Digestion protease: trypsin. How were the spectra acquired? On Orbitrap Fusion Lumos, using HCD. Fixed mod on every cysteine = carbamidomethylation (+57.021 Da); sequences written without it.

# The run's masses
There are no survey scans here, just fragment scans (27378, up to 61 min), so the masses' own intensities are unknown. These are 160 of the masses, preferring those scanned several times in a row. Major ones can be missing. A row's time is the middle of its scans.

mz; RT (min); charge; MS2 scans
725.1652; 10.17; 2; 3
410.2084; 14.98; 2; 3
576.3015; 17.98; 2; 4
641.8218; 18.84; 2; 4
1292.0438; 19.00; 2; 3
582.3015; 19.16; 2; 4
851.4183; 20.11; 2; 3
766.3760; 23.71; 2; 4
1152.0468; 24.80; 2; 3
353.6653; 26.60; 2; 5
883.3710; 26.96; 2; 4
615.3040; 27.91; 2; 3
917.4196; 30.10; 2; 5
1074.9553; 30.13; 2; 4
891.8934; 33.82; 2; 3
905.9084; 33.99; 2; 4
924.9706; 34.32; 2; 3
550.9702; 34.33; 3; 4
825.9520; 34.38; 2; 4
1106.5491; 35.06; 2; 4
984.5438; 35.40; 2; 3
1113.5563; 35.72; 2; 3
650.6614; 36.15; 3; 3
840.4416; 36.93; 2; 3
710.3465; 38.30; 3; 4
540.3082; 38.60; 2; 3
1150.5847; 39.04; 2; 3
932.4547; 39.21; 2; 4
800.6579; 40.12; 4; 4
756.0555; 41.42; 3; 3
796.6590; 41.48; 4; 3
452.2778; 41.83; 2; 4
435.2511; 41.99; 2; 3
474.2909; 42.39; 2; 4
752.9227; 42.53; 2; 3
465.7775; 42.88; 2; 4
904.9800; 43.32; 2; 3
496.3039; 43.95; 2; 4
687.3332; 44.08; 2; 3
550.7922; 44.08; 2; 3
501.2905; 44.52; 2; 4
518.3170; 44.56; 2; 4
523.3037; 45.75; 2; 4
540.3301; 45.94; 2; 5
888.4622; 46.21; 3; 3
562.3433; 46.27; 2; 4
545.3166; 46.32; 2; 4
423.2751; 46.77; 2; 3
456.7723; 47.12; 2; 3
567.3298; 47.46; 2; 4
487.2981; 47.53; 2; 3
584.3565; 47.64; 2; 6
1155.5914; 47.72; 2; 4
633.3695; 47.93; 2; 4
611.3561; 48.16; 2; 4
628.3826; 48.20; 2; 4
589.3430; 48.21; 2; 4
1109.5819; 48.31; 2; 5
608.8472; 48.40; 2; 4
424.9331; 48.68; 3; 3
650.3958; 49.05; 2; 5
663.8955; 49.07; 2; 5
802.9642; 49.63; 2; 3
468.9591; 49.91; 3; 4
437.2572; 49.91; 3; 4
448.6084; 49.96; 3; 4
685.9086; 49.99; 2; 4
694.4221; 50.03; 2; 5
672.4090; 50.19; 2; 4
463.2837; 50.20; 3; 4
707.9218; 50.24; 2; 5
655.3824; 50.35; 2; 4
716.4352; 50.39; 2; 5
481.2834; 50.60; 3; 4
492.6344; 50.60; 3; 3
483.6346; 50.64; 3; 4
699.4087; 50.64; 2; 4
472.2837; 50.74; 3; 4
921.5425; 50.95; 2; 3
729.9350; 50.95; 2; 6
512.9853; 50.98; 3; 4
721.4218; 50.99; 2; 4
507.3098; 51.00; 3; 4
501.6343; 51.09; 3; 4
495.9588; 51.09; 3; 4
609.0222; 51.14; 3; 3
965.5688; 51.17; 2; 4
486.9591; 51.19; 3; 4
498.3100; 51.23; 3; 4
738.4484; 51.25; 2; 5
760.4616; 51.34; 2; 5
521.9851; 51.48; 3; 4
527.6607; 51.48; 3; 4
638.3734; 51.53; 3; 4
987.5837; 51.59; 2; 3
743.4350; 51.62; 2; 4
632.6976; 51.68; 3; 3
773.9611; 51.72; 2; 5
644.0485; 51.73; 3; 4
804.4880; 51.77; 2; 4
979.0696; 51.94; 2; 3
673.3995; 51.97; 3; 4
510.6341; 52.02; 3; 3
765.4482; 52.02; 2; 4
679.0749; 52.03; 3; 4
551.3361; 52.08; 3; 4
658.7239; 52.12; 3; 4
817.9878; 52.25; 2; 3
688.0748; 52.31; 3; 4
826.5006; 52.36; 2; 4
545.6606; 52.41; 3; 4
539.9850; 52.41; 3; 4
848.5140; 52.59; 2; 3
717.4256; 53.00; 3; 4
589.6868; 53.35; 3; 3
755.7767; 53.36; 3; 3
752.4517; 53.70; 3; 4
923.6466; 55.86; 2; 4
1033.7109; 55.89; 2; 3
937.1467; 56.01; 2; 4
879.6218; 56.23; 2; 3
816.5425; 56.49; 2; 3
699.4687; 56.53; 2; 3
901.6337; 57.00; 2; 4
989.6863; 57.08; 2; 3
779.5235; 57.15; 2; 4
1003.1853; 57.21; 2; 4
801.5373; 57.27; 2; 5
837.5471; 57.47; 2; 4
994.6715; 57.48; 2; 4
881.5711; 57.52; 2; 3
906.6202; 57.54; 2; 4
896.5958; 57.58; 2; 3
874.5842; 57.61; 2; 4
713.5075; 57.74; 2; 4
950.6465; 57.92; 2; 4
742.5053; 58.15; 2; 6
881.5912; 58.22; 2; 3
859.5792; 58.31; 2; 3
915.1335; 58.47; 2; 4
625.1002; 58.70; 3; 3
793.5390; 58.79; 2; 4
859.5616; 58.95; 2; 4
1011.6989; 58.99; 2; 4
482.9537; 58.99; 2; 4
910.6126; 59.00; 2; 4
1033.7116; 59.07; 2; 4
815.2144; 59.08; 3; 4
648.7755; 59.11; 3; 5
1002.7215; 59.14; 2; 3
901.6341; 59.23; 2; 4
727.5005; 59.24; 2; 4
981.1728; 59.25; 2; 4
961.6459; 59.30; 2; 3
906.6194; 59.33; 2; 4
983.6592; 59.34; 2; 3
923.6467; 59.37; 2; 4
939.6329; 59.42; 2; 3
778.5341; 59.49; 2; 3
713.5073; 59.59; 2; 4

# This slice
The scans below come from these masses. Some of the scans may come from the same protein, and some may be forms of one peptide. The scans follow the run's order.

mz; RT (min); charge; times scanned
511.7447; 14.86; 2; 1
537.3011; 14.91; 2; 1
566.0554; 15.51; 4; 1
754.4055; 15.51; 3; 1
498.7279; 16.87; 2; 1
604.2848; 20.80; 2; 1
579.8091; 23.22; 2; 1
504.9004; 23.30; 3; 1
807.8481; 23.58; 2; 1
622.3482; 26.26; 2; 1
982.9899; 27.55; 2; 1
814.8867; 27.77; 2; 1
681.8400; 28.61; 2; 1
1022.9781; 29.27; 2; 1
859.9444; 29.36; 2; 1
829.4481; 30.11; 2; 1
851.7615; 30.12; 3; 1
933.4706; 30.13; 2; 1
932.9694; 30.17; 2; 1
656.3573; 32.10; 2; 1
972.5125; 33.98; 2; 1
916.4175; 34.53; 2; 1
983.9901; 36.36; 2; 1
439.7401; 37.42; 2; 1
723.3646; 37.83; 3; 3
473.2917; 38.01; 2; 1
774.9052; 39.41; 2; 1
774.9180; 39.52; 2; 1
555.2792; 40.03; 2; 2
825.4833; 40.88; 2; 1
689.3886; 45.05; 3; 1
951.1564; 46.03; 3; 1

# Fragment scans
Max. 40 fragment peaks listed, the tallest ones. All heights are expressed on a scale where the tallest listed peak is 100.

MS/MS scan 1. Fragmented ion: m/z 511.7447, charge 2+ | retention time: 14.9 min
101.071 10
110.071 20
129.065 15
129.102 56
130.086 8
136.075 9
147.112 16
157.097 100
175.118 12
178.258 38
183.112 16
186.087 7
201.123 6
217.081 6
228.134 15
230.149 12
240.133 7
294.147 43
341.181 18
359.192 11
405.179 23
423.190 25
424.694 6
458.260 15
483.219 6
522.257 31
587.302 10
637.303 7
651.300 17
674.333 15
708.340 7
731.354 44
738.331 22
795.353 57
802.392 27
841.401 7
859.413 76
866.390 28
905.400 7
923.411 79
Interpreted peaks: y1 +K (147.11), y2 +M(+15.99) (294.15), y3 +E (423.19), y4 +V (522.26), y5 +E (651.30), y6 +S (738.33), y7 +G (795.35), y8 +A (866.39), y9 +G (923.41), b2 +VG (157.10), b3 +A (228.13), y1-17 (130.09), y2-64 (230.15), y3-64 (359.19), y3-18 (405.18), y4-64 (458.26), y5-64 (587.30), y6-64 (674.33), y7-64 (731.35), y8-64 (802.39), y8-18^2 (424.69), y9-64 (859.41), y9-18 (905.40), b6-18 (483.22), a2 (129.10), int. GA-28 (101.07), int. GA (129.07), int. GAG (186.09), int. SE (217.08)
Candidates, best first:
1. VGAGSEVEM(+15.99)K (prob. 99%)

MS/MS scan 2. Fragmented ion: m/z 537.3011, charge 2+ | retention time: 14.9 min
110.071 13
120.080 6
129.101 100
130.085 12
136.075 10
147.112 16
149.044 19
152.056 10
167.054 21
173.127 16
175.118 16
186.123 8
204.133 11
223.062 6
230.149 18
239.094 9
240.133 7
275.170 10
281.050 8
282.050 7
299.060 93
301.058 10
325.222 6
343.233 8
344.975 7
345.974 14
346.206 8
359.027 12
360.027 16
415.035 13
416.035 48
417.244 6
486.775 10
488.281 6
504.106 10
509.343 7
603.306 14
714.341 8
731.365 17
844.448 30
Interpreted peaks: y1 +K (147.11), y2 +G (204.13), y3 +A (275.17), y4 +A (346.21), y5 +A (417.24), y6 +A (488.28), y7 +D (603.31), y8 +Q (731.37), y9 +L (844.45), y10^2 +K (486.78), b2 +TK (230.15), b3 +L (343.23), y1-18 (129.10), y1-17 (130.09), y2-18 (186.12), y8-17 (714.34), b3-18 (325.22)
Candidates, best first:
1. TKLQDAAAAGK (prob. 99%)

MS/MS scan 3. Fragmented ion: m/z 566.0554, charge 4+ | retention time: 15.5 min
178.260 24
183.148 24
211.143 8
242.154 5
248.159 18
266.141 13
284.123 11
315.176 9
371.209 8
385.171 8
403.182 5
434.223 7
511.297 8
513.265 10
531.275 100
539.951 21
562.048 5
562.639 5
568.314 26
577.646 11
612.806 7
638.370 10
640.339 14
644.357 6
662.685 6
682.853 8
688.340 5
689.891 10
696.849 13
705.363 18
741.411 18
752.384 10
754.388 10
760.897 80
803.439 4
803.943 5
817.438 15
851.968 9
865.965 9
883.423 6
Interpreted peaks: y2 +TK (248.16), y4 +GE (434.22), y5 +P (531.28), y5^2 (266.14), y6 +L (644.36), y7 +P (741.41), y7^2 (371.21), y13^2 (689.89), b3 +TGR (315.18), b5 +PV (511.30), b6 +E (640.34), b7 +N (754.39), b8 +E (883.42), b11^2 +GQR (612.81), b13^2 +PA (696.85), b14^2 +K (760.90), b15^3 +P (539.95), b16^2 +L (865.97), b16^3 (577.65), y5-18 (513.27), b13-17^2 (688.34), b14-17^2 (752.38), int. PL-28 (183.15), int. PL (211.14), int. PGE (284.12), int. PGET (385.17)
Candidates, best first:
1. TGRPVENEGQRPAKPLPGETK (prob. 99%)

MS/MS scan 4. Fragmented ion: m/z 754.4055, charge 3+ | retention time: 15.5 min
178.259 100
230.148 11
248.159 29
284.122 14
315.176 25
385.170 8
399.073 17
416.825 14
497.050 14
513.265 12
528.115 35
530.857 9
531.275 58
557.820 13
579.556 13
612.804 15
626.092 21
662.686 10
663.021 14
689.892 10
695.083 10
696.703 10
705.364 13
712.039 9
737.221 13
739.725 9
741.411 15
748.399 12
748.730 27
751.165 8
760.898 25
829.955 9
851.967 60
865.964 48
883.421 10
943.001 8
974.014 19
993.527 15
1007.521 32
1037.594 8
Same neutral mass as scan 3, at another charge and at about the same time. Shared peaks include that scan's b8, b11^2, b14^2, b16^2, y2, y5, y7 and y13^2.
Interpreted peaks: y2 +TK (248.16), y5 +PGE (531.28), y7 +PL (741.41), y10 +PAK (1037.59), y13^2 +GQR (689.89), y18^2 (974.01), b3 +TGR (315.18), b8 (883.42), b11^2 +GQR (612.80), b14^2 +PAK (760.90), b16^2 +PL (865.96), b18^2 +PG (943.00), b19^2 +E (1007.52), y2-18 (230.15), y5-18 (513.27), precursor-18^3 (748.40), precursor-17^3 (748.73), int. PGE (284.12), int. PGET (385.17)
Candidates, best first:
1. TGRPVENEGQRPAKPLPGETK (prob. 90%)

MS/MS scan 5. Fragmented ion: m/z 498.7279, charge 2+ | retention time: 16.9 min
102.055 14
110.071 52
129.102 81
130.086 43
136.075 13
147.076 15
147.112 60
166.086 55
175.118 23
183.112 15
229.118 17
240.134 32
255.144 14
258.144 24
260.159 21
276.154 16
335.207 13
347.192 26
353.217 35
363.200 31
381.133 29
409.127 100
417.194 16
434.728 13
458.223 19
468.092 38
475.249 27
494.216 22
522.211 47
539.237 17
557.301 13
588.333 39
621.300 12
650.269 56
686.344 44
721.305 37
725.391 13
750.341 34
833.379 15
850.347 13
Interpreted peaks: y1 +R (175.12), y5 (621.30), y6 +E (750.34), y5-64 (557.30), y6-64 (686.34), y7-64 (833.38), b2-64 (183.11), imm(E) (102.06)
Candidates, best first:
1. VM(+15.99)EEM(+15.99)GLR (prob. 75%)

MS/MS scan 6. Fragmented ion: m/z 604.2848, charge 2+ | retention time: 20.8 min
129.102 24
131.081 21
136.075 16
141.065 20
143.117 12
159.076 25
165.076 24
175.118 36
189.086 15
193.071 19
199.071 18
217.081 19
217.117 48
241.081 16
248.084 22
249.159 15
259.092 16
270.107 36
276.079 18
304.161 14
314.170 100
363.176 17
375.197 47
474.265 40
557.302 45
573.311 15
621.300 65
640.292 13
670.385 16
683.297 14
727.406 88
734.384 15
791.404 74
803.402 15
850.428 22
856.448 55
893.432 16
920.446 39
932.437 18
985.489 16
Interpreted peaks: y1 +R (175.12), y2 +E (304.16), y3 +A (375.20), y4 +V (474.27), y5 +M(+15.99) (621.30), y6 +I (734.38), y7 +G (791.40), y8 +E (920.45), b2 +AS (159.08), y5-64 (557.30), y6-64 (670.39), y7-64 (727.41), y8-64 (856.45), y9-64 (985.49), b2-18 (141.07), b3-18 (270.11), a2 (131.08)
Candidates, best first:
1. ASEEGIM(+15.99)VAER (prob. 99%)

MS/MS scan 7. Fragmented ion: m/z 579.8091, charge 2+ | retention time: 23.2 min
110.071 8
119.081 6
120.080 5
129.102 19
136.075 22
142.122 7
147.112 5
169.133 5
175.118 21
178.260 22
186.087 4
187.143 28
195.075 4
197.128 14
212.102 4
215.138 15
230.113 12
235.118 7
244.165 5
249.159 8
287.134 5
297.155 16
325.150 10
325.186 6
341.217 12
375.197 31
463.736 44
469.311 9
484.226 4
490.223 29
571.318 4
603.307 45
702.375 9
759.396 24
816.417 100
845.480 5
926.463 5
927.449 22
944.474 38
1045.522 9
Interpreted peaks: y1 +R (175.12), y3 +AE (375.20), y4 +D (490.22), y5 +L (603.31), y6 +V (702.38), y7 +G (759.40), y8 +G (816.42), y9 +Q (944.47), y10 +T (1045.52), b2 +LT (215.14), y2-17 (287.13), y9-18 (926.46), y9-17 (927.45), y9-18^2 (463.74), b2-18 (197.13), b3-18 (325.19), a2 (187.14), int. QG (186.09), int. TQ-18 (212.10), int. TQ (230.11)
Candidates, best first:
1. LTQGGVLDAER (prob. 99%)

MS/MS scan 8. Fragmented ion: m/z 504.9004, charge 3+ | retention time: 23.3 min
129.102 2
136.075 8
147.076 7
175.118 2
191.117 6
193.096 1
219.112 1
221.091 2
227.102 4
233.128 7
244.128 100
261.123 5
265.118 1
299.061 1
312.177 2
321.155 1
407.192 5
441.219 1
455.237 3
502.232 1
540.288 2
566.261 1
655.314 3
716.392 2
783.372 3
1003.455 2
Interpreted peaks: y1 +R (175.12), y2 +H (312.18), y3 +E (441.22), y4 +V (540.29), y5 +D (655.31), y6 +Q (783.37), y8 +GY (1003.46), y8^2 (502.23), y10^2 +GA (566.26), b2 +AF (219.11), a2 (191.12), imm(Y) (136.08)
Candidates, best first:
1. AFYGAGYQDVEHR (prob. 99%)

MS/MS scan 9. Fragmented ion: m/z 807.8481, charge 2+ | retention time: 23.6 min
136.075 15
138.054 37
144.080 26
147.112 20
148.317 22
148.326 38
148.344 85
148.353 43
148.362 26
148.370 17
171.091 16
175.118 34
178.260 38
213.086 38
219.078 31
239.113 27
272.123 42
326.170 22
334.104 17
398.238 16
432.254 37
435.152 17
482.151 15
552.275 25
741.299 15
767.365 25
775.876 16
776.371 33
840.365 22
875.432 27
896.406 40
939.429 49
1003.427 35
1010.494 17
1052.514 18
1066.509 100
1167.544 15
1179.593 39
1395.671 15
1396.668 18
Interpreted peaks: y1 +R (175.12), y6 (741.30), y7 +V (840.37), y8 +Y (1003.43), y7-64 (776.37), y8-64 (939.43), y9-64 (1052.51), y10-64 (1167.54), b5-17 (482.15), imm(Y) (136.08)
Candidates, best first:
1. DGNPDIYVM(+15.99)NM(+15.99)ASR (prob. 90%)
Likely also present: AM(+15.99)DTLGIEYGDKER, charge 2, m/z 807.38; its peaks: b2 (219.08), b3 (334.10), y3 (432.25), b4 (435.15), y6 (767.37), y7 (896.41), y9 (1066.51), y10 (1179.59), y12 (1395.67)

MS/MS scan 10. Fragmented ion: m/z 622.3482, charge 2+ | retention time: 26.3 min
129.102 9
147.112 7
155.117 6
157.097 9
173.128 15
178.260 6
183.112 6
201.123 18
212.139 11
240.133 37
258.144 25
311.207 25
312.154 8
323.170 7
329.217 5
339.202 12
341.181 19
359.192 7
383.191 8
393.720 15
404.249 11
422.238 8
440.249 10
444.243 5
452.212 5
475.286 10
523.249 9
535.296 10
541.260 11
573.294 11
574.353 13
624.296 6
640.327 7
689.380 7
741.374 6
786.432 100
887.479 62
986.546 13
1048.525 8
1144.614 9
Interpreted peaks: y1 +K (147.11), y4 +SAV (404.25), y5 +A (475.29), y6 +V (574.35), y7 +D (689.38), y8 +P (786.43), y8^2 (393.72), y9 +T (887.48), y9^2 (444.24), y10 +V (986.55), y12 +GT (1144.61), b2 +VG (157.10), b3 +T (258.14), y11-18^2 (535.30), b3-18 (240.13), b4-18 (339.20), b5-18 (440.25), a2 (129.10), int. TV-28 (173.13), int. TV-18 (183.11), int. TV (201.12), int. PDV (312.15), int. GTVT (359.19), int. PDVA (383.19), int. PDVASA (541.26)
Candidates, best first:
1. VGTVTPDVASAVK (prob. 99%)

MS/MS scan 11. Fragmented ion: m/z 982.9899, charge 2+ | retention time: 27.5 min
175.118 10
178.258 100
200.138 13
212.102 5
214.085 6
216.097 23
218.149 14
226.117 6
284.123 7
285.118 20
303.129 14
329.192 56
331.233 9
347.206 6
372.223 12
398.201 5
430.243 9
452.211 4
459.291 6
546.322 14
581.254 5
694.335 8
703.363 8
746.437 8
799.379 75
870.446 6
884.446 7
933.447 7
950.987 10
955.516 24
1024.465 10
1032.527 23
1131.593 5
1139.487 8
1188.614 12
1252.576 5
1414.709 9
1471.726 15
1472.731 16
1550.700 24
Interpreted peaks: y2 +AK (218.15), y3 +I (331.23), y4 +Q (459.29), y5 +S (546.32), y7 +SI (746.44), y10 +GND (1032.53), y11 +V (1131.59), y12 +G (1188.61), y14 +PE (1414.71), y15 +G (1471.73), b2 +AK (200.14), b3 +F (347.21), b9 (933.45), b3-18 (329.19), b4-64 (430.24), precursor-64^2 (950.99), int. GPE (284.12), y15 M+1 (1472.73)
Candidates, best first:
1. AKFM(+15.99)GPEGVGNDSISQIAK (prob. 99%)

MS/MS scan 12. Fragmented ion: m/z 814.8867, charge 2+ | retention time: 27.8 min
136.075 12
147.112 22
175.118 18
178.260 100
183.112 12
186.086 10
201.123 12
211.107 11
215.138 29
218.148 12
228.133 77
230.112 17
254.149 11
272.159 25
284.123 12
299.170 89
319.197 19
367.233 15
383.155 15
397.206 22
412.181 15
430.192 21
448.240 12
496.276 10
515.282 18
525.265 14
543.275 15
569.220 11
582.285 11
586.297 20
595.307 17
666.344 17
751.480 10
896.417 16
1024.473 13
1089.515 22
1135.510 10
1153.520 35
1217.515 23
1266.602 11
Interpreted peaks: y1 +K (147.11), y2 +A (218.15), y3 +T (319.20), y4 +E (448.24), y5 +F (595.31), y6 +A (666.34), y10 (1217.52), b2 +LN (228.13), b3 +A (299.17), y2-17 (201.12), y8-64 (896.42), y9-64 (1024.47), y10-64 (1153.52), y11-64 (1266.60), b2-17 (211.11)
Candidates, best first:
1. LNAIEQM(+15.99)M(+15.99)AFETAK (prob. 99%)

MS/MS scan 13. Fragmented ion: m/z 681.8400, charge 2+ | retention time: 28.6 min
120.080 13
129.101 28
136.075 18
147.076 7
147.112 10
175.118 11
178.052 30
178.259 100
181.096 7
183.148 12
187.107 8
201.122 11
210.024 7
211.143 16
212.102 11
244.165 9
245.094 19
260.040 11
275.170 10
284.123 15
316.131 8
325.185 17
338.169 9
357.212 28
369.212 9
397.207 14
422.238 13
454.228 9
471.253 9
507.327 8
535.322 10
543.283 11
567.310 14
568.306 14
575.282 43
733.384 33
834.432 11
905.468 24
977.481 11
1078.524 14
Interpreted peaks: y1 +K (147.11), y3 +GA (275.17), y7 (733.38), y8 +T (834.43), y9 +A (905.47), y11^2 +PM(+15.99) (575.28), y1-18 (129.10), y2-17 (201.12), y11-64^2 (543.28), int. PM(+15.99)A (316.13), int. ATPV (369.21), imm(F) (120.08)
Candidates, best first:
1. GGVPM(+15.99)ATPVFDGAK (prob. 90%)

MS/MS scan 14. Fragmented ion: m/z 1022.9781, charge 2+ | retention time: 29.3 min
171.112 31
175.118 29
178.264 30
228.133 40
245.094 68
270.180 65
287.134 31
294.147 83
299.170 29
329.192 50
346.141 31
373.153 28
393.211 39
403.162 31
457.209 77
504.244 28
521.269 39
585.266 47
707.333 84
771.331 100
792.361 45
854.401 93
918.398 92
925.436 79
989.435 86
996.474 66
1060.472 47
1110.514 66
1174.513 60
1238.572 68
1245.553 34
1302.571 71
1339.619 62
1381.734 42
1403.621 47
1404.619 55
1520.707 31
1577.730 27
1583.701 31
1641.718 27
Interpreted peaks: y2 +M(+15.99)K (294.15), y3 +Y (457.21), y4 +Q (585.27), y6 +GE (771.33), y7 +F (918.40), y8 +A (989.44), y9 +A (1060.47), y10 +N (1174.51), y11 +A (1245.55), y12 +G (1302.57), y13 +T (1403.62), b2 +IG (171.11), b3 +V (270.18), y3-64 (393.21), y4-64 (521.27), y6-64 (707.33), y7-64 (854.40), y8-64 (925.44), y9-64 (996.47), y12-64 (1238.57), y13-64 (1339.62), y15-64 (1583.70), b13-17 (1110.51), int. GVA (228.13), int. PM(+15.99) (245.09), int. PM(+15.99)T (346.14), int. AGPM(+15.99) (373.15), int. GPM(+15.99)T (403.16), y13 M+1 (1404.62)
Candidates, best first:
1. IGVAGPM(+15.99)TGANAAFGEQYM(+15.99)K (prob. 99%)

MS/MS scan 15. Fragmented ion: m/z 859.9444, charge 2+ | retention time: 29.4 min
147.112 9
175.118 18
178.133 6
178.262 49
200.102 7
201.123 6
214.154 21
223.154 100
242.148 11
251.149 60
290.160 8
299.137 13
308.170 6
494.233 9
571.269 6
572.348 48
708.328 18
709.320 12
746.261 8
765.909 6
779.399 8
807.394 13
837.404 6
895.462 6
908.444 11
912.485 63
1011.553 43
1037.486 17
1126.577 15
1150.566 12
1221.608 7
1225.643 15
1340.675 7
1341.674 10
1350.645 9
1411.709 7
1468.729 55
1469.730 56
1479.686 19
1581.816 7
Interpreted peaks: y1 +R (175.12), y6 (572.35), y10 (912.49), y11 +V (1011.55), y12 +D (1126.58), y13 +V (1225.64), y14 +D (1340.68), y15 +A (1411.71), y16 +G (1468.73), y17 +I (1581.82), b2 +HI (251.15), b3 +G (308.17), b5 +AD (494.23), b7 +VD (708.33), b8 +V (807.39), y10-17 (895.46), b3-18 (290.16), a2 (223.15), a8 (779.40), int. IGA (242.15), y14 M+1 (1341.67), y16 M+1 (1469.73)
Candidates, best first:
1. HIGADVDVPAGDIGVGAR (prob. 99%)

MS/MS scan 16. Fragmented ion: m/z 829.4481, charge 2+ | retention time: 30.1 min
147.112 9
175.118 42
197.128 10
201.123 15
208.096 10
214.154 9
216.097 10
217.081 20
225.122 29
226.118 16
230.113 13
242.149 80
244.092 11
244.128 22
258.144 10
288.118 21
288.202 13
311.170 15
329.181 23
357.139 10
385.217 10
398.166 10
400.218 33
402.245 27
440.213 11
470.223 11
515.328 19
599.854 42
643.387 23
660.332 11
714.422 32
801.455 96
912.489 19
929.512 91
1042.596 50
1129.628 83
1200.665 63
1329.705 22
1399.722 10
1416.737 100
Interpreted peaks: y1 +R (175.12), y2 +L (288.20), y3 +N (402.25), y4 +I (515.33), y5 +Q (643.39), y6 +A (714.42), y7 +S (801.46), y8 +Q (929.51), y9 +L (1042.60), y10 +S (1129.63), y11 +A (1200.67), y12 +E (1329.71), y13 +S (1416.74), b2 +LQ (242.15), b3 +S (329.18), y3-17 (385.22), y8-17 (912.49), y13-17 (1399.72), b2-17 (225.12), b3-18 (311.17), b4-18 (440.21), a2 (214.15), int. SL (201.12), int. QS (216.10), int. SE (217.08), int. SEA (288.12), int. ASLQ (400.22)
Candidates, best first:
1. LQSEASLQSAQINLR (prob. 99%)

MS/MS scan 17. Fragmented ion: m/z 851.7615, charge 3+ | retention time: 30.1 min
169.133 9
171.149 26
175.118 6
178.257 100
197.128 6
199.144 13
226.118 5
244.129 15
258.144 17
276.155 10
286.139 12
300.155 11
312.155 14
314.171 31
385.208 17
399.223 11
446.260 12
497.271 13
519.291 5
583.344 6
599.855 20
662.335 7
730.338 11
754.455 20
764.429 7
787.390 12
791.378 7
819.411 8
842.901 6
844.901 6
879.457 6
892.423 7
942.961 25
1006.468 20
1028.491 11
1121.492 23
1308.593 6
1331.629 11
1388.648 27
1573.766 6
Interpreted peaks: y2 +EK (276.16), y4 +AV (446.26), y6 +TD (662.34), y7 +E (791.38), y8 +T (892.42), y9 +N (1006.47), y10 +N(+0.98) (1121.49), y12 +PL (1331.63), y13 +G (1388.65), y15 +GK (1573.77), y15^2 (787.39), y16^2 +D (844.90), y18^2 +PV (942.96), y20^2 +GN (1028.49), b2 +VV (199.14), b3 +D (314.17), b4 +A (385.21), y2-18 (258.14), a2 (171.15), int. PV-28 (169.13), int. PV (197.13), int. VDA (286.14), int. DAL (300.16), int. PVD (312.16), int. VDAL (399.22), int. PVDGK (497.27)
Candidates, best first:
1. VVDALGNPVDGKGPLN(+0.98)NTETDAVEK (prob. 95%)

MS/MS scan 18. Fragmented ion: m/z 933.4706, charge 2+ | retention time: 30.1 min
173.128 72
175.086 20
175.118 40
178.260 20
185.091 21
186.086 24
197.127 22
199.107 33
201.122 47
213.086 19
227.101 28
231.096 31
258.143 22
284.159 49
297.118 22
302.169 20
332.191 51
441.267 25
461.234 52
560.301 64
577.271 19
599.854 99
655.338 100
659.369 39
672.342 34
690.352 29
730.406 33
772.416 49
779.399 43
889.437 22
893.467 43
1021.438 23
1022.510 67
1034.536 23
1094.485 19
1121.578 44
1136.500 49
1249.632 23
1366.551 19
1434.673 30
Interpreted peaks: y3 +GQK (332.19), y4 +E (461.23), y5 +V (560.30), y6 +V (659.37), y7 +A (730.41), y8 +Y (893.47), y9 +E (1022.51), y10 +V (1121.58), y11 +Q (1249.63), b2 +SL (201.12), b3 +T (302.17), y2-17 (258.14), b3-18 (284.16), a2 (173.13), int. GQ (186.09), int. TE-18 (213.09), int. TE (231.10)
Candidates, best first:
1. SLTEGQQVEYAVVEGQK via the M+1 peak (prob. 99%)

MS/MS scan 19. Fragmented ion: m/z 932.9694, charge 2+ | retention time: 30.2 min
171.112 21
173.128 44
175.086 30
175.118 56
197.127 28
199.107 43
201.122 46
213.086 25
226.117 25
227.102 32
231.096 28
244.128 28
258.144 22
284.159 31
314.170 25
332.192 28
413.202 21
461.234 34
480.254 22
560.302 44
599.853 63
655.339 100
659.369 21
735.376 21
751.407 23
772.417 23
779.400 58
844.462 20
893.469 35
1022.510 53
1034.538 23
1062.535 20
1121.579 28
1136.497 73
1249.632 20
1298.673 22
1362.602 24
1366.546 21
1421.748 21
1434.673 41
Interpreted peaks: y3 +GQK (332.19), y4 +E (461.23), y5 +V (560.30), y6 +V (659.37), y8 +YA (893.47), y9 +E (1022.51), y10 +V (1121.58), y11 +Q (1249.63), b2 +SL (201.12), y2-17 (258.14), b3-18 (284.16), b4-18 (413.20), a2 (173.13)
Candidates, best first:
1. SLTEGQQVEYAVVEGQK (prob. 99%)

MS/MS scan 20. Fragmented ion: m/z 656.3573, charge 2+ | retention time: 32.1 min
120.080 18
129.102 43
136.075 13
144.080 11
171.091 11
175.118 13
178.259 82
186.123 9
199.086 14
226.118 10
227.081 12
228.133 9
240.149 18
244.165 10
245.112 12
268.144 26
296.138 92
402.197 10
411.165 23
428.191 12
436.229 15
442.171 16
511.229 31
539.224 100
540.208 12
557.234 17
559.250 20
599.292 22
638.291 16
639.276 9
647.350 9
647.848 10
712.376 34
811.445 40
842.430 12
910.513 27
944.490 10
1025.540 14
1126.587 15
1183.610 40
Interpreted peaks: y1 +R (175.12), y4 +GFG (436.23), y5 +Y (599.29), y6 +L (712.38), y7 +V (811.45), y8 +V (910.51), y9 +D (1025.54), y10 +T (1126.59), y11 +G (1183.61), b2 +KG (186.12), b4 +TD (402.20), precursor-18^2 (647.35), precursor-17^2 (647.85), imm(F) (120.08), imm(Y) (136.08)
Candidates, best first:
1. KGTDVVLYGFGR (prob. 99%)

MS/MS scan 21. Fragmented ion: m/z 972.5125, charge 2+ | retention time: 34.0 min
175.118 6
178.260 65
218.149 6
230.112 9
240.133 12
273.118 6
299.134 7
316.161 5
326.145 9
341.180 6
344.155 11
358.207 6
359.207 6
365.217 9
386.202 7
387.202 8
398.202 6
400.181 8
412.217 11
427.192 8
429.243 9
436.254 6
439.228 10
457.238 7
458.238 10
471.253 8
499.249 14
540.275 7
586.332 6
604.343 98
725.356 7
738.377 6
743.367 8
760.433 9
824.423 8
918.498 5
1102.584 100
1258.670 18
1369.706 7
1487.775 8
Interpreted peaks: y2 +AK (218.15), y3 +F (365.22), y4 +A (436.25), y6 +PA (604.34), y8 +GV (760.43), y10 +SA (918.50), y12 +PS (1102.58), y14 +GV (1258.67), y16 +TQ (1487.78), b4 (273.12), b5 +A (344.16), b6 +L (457.24), b9 +TQG (743.37), y15-17 (1369.71), b5-18 (326.15), b6-18 (439.23), b7-18 (540.28), b9-18 (725.36), b10-18 (824.42), a5 (316.16), a6 (429.24), int. TQ (230.11), int. PAA (240.13), int. GVPS (341.18), int. TQGV (386.20), int. PAAF (387.20), int. PSSAG (400.18), int. PAAFA (458.24), int. PSSAGV (499.25)
Candidates, best first:
1. AGSGALTQGVPSSAGVPAAFAK (prob. 99%)

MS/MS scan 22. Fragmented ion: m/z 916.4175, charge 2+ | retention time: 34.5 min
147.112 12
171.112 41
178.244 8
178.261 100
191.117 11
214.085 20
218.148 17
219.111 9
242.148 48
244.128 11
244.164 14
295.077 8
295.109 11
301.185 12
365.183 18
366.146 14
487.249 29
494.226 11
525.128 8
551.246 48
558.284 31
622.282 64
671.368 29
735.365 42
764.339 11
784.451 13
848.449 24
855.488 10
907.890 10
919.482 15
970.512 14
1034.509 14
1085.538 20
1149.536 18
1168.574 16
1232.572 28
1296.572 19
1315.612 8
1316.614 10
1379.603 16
Interpreted peaks: y1 +K (147.11), y2 +A (218.15), y3 +M(+15.99) (365.18), y4 +E (494.23), y5 +G (551.25), y6 +A (622.28), y7 +L (735.37), y8 +L (848.45), y9 +A (919.48), y10 +D (1034.51), y11 +D (1149.54), b2 +AV (171.11), b3 +A (242.15), y3-64 (301.19), y5-64 (487.25), y6-64 (558.28), y7-64 (671.37), y8-64 (784.45), y9-64 (855.49), y10-64 (970.51), y11-64 (1085.54), y13-64 (1379.60), precursor-17^2 (907.89), int. AF-28 (191.12), int. AF (219.11), int. MM(+31.99) (295.08), int. MM(+31.99)DD (525.13)
Candidates, best first:
1. AVAFMM(+31.99)DDALLAGEM(+15.99)AK (prob. 65%)
2. AVAFM(+31.99)MDDALLAGEM(+15.99)AK (prob. 25%)
The doubt is over which residue is modified.

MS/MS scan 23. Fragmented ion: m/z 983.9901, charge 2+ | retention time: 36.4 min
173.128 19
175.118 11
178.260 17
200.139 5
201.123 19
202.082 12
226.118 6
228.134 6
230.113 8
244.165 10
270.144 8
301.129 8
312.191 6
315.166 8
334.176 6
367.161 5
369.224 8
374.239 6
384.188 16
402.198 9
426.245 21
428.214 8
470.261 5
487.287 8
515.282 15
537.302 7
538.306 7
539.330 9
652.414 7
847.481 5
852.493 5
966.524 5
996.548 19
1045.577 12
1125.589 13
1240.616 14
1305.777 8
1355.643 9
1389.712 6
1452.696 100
Interpreted peaks: y1 +R (175.12), y3 +PP (369.22), y4 +G (426.25), y5 +L (539.33), y6 +L (652.41), y8 +AE (852.49), y9^2 +S (470.26), y10 +G (996.55), y11 +E (1125.59), y12 +D (1240.62), y13 +D (1355.64), y14 +P (1452.70), b2 +SL (201.12), b4 +SN (402.20), b5 +L (515.28), b3-18 (270.14), b4-18 (384.19), a2 (173.13), a5 (487.29), int. NL-28 (200.14), int. SN (202.08), int. NL (228.13), int. LSN (315.17)
Candidates, best first:
1. SLSNLPDDEGSAELLGPPR (prob. 99%)

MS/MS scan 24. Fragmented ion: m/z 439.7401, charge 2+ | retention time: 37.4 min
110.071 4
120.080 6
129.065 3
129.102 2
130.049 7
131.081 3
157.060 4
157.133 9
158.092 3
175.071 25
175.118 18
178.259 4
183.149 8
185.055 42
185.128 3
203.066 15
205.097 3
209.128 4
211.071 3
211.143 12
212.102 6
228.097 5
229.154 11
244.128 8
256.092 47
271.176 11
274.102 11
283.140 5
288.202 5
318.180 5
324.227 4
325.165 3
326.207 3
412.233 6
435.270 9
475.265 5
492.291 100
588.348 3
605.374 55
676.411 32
Interpreted peaks: y1 +R (175.12), y2 +I (288.20), y3 +F (435.27), y4 +G (492.29), y5 +L (605.37), b3 +TGD (274.10), y1-17 (158.09), y2-17 (271.18), y4-17 (475.27), y5-17 (588.35), b3-18 (256.09), a2 (131.08), int. GF (205.10), int. LGF (318.18), imm(F) (120.08)
Candidates, best first:
1. TGDLGFIR (prob. 99%)

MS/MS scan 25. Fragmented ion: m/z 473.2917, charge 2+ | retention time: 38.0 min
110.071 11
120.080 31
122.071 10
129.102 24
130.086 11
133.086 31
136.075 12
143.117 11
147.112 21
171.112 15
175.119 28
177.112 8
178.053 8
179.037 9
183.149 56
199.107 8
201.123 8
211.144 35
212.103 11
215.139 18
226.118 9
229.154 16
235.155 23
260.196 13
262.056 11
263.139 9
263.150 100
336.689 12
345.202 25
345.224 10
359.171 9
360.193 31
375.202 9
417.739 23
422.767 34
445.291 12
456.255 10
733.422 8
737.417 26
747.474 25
Interpreted peaks: y1 +K (147.11), y2 +L (260.20), y7 (747.47), y8^2 +P (422.77), b2 +TP (199.11), y1-18 (129.10), y1-17 (130.09), a2 (171.11), int. PGG (212.10), int. PGGF (359.17), int. GGFI (375.20), imm(F) (120.08)
Candidates, best first:
1. TPGGFIILK (prob. 99%)

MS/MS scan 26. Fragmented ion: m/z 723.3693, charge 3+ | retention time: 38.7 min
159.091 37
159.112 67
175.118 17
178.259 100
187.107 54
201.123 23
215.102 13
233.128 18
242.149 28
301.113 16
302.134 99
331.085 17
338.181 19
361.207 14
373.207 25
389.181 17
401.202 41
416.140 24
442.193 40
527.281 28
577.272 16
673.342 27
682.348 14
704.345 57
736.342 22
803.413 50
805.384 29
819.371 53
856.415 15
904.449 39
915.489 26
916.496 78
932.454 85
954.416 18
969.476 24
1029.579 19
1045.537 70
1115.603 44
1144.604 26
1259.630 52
Interpreted peaks: y7 (915.49), y9 +SL (1115.60), b6 (736.34), b7^2 +M(+15.99) (442.19), b8 +A (954.42)
Candidates, best first:
1. KAM(+15.99)FQNM(+15.99)AVSLFEHELIK (prob. 90%)

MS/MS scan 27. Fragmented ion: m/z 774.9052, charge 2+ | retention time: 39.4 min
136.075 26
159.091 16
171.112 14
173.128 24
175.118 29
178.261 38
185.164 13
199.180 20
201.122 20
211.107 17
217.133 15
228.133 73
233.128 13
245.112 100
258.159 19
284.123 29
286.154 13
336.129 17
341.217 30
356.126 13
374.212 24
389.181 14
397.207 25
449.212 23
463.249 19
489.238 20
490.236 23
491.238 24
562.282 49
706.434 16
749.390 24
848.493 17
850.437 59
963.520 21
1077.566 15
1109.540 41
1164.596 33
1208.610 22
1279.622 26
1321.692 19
Interpreted peaks: y1 +R (175.12), y3 +AQ (374.21), y4 +D (489.24), y6 +FL (749.39), y7 +T (850.44), y8 +L (963.52), y9 +N (1077.57), y10 +S (1164.60), y11 +D (1279.62), b2 +IG (171.11)
Candidates, best first:
1. IGVDSNLTFLDAQR (prob. 99%)

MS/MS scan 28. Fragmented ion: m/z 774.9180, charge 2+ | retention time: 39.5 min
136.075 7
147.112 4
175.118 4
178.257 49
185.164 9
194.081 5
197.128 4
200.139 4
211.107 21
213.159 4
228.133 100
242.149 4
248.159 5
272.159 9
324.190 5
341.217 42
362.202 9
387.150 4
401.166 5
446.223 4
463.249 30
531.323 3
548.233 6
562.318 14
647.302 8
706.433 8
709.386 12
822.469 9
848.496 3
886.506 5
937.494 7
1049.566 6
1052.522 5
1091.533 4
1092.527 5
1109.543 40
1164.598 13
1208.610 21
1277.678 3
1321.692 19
Interpreted peaks: y1 +K (147.11), y2 +T (248.16), y3 +N (362.20), y4 +T (463.25), y5 +V (562.32), y6 +F (709.39), y7 +L (822.47), y8 +D (937.49), y9 +D (1052.52), y10 +G (1109.54), y11 +V (1208.61), y12 +L (1321.69), b2 +VQ (228.13), b3 +L (341.22), y4-17 (446.22), y10-18 (1091.53), b2-17 (211.11), b3-17 (324.19), a2 (200.14), int. LV-28 (185.16), int. LV (213.16), int. QL (242.15), int. VGDD (387.15), int. GDDL (401.17), y10-18 M+1 (1092.53)
Candidates, best first:
1. VQLVGDDLFVTNTK (prob. 99%)

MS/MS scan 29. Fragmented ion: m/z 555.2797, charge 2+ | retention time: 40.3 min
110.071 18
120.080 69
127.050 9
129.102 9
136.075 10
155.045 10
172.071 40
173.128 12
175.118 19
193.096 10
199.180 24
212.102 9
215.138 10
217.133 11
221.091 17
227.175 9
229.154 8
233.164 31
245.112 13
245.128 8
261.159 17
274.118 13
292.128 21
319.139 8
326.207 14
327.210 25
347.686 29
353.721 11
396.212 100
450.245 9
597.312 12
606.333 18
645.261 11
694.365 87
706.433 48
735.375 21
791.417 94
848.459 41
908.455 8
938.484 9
Interpreted peaks: y1 +R (175.12), y4 +AGF (450.25), y5 +F (597.31), y6 +P (694.37), y6^2 (347.69), y7 +P (791.42), y7^2 (396.21), y8 +F (938.48), b2 +GN (172.07), b3 +F (319.14), b2-17 (155.05), int. FP-28 (217.13), int. FP (245.13), imm(F) (120.08)
Candidates, best first:
1. GNFPPFAGFR (prob. 99%)

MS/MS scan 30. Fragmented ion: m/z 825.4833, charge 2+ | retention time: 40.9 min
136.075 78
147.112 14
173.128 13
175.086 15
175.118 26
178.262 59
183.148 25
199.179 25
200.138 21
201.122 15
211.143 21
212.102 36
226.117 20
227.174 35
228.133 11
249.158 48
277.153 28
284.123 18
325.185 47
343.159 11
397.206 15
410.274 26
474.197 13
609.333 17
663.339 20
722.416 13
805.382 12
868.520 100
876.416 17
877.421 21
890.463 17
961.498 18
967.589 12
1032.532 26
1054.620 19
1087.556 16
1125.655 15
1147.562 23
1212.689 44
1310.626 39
Interpreted peaks: y1 +K (147.11), y8 (868.52), y9 +V (967.59), y10 +S (1054.62), y11 +A (1125.66), y12 +S (1212.69), b2 +LP (211.14), b3 +N (325.19), a2 (183.15), int. PQLQAA (609.33)
Candidates, best first:
1. LPNISASVPQLQAAIK (prob. 99%)

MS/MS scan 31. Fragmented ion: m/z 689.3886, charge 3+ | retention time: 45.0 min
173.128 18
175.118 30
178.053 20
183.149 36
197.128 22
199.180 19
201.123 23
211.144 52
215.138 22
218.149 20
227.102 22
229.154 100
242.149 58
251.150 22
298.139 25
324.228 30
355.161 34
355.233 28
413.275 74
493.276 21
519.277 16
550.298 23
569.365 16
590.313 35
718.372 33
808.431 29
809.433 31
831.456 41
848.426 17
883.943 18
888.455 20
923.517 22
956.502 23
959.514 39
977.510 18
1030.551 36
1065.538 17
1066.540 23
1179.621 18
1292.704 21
Interpreted peaks: y2 +AK (218.15), y5 +TAE (519.28), y6 +A (590.31), y7 +Q (718.37), y8 +L (831.46), y9 +Q (959.51), y10 +A (1030.55), b2 +LQ (242.15), b3 +L (355.23), b5 +LT (569.37), b8 +PEQ (923.52), y2-17 (201.12), int. PEQ (355.16)
Candidates, best first:
1. LQLLTPEQLAQLQATAEAK (prob. 99%)

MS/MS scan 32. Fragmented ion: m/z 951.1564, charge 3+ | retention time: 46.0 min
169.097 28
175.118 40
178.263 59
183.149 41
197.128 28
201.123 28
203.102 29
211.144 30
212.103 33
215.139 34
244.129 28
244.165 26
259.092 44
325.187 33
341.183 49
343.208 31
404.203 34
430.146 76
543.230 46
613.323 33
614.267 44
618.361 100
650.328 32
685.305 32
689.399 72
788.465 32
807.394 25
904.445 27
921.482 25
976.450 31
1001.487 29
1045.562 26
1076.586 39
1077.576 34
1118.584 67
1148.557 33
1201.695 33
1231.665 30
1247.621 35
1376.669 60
Interpreted peaks: y6 (618.36), y7 +A (689.40), y8 +V (788.47), y11 +SNE (1118.58), y12 +I (1231.67), b6 (613.32)
Candidates, best first:
1. VAEALEYGM(+15.99)VGVNTGLISNEVAPFGGIK (prob. 60%)

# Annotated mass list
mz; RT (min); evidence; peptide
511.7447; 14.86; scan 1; VGAGSEVEM(+15.99)K
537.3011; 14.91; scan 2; TKLQDAAAAGK
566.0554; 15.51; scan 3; TGRPVENEGQRPAKPLPGETK
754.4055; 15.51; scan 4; TGRPVENEGQRPAKPLPGETK
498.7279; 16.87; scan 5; VM(+15.99)EEM(+15.99)GLR (uncertain)
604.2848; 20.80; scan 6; ASEEGIM(+15.99)VAER
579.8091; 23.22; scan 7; LTQGGVLDAER
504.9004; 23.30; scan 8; AFYGAGYQDVEHR
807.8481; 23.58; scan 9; DGNPDIYVM(+15.99)NM(+15.99)ASR
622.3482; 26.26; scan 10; VGTVTPDVASAVK
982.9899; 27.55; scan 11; AKFM(+15.99)GPEGVGNDSISQIAK
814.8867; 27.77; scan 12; LNAIEQM(+15.99)M(+15.99)AFETAK
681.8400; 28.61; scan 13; GGVPM(+15.99)ATPVFDGAK
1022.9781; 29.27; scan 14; IGVAGPM(+15.99)TGANAAFGEQYM(+15.99)K
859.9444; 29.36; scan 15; HIGADVDVPAGDIGVGAR
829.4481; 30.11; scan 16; LQSEASLQSAQINLR
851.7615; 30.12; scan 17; VVDALGNPVDGKGPLN(+0.98)NTETDAVEK
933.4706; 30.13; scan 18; SLTEGQQVEYAVVEGQK via the M+1 peak
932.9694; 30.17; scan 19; SLTEGQQVEYAVVEGQK
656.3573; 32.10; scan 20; KGTDVVLYGFGR
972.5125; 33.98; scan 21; AGSGALTQGVPSSAGVPAAFAK
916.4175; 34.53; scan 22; AVAFMM(+31.99)DDALLAGEM(+15.99)AK (site uncertain)
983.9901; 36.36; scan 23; SLSNLPDDEGSAELLGPPR
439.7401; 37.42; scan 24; TGDLGFIR
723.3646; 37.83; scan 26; KAM(+15.99)FQNM(+15.99)AVSLFEHELIK
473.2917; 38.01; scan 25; TPGGFIILK
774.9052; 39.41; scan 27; IGVDSNLTFLDAQR
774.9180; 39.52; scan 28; VQLVGDDLFVTNTK
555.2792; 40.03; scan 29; GNFPPFAGFR
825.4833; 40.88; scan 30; LPNISASVPQLQAAIK
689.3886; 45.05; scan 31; LQLLTPEQLAQLQATAEAK
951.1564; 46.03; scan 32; VAEALEYGM(+15.99)VGVNTGLISNEVAPFGGIK (uncertain)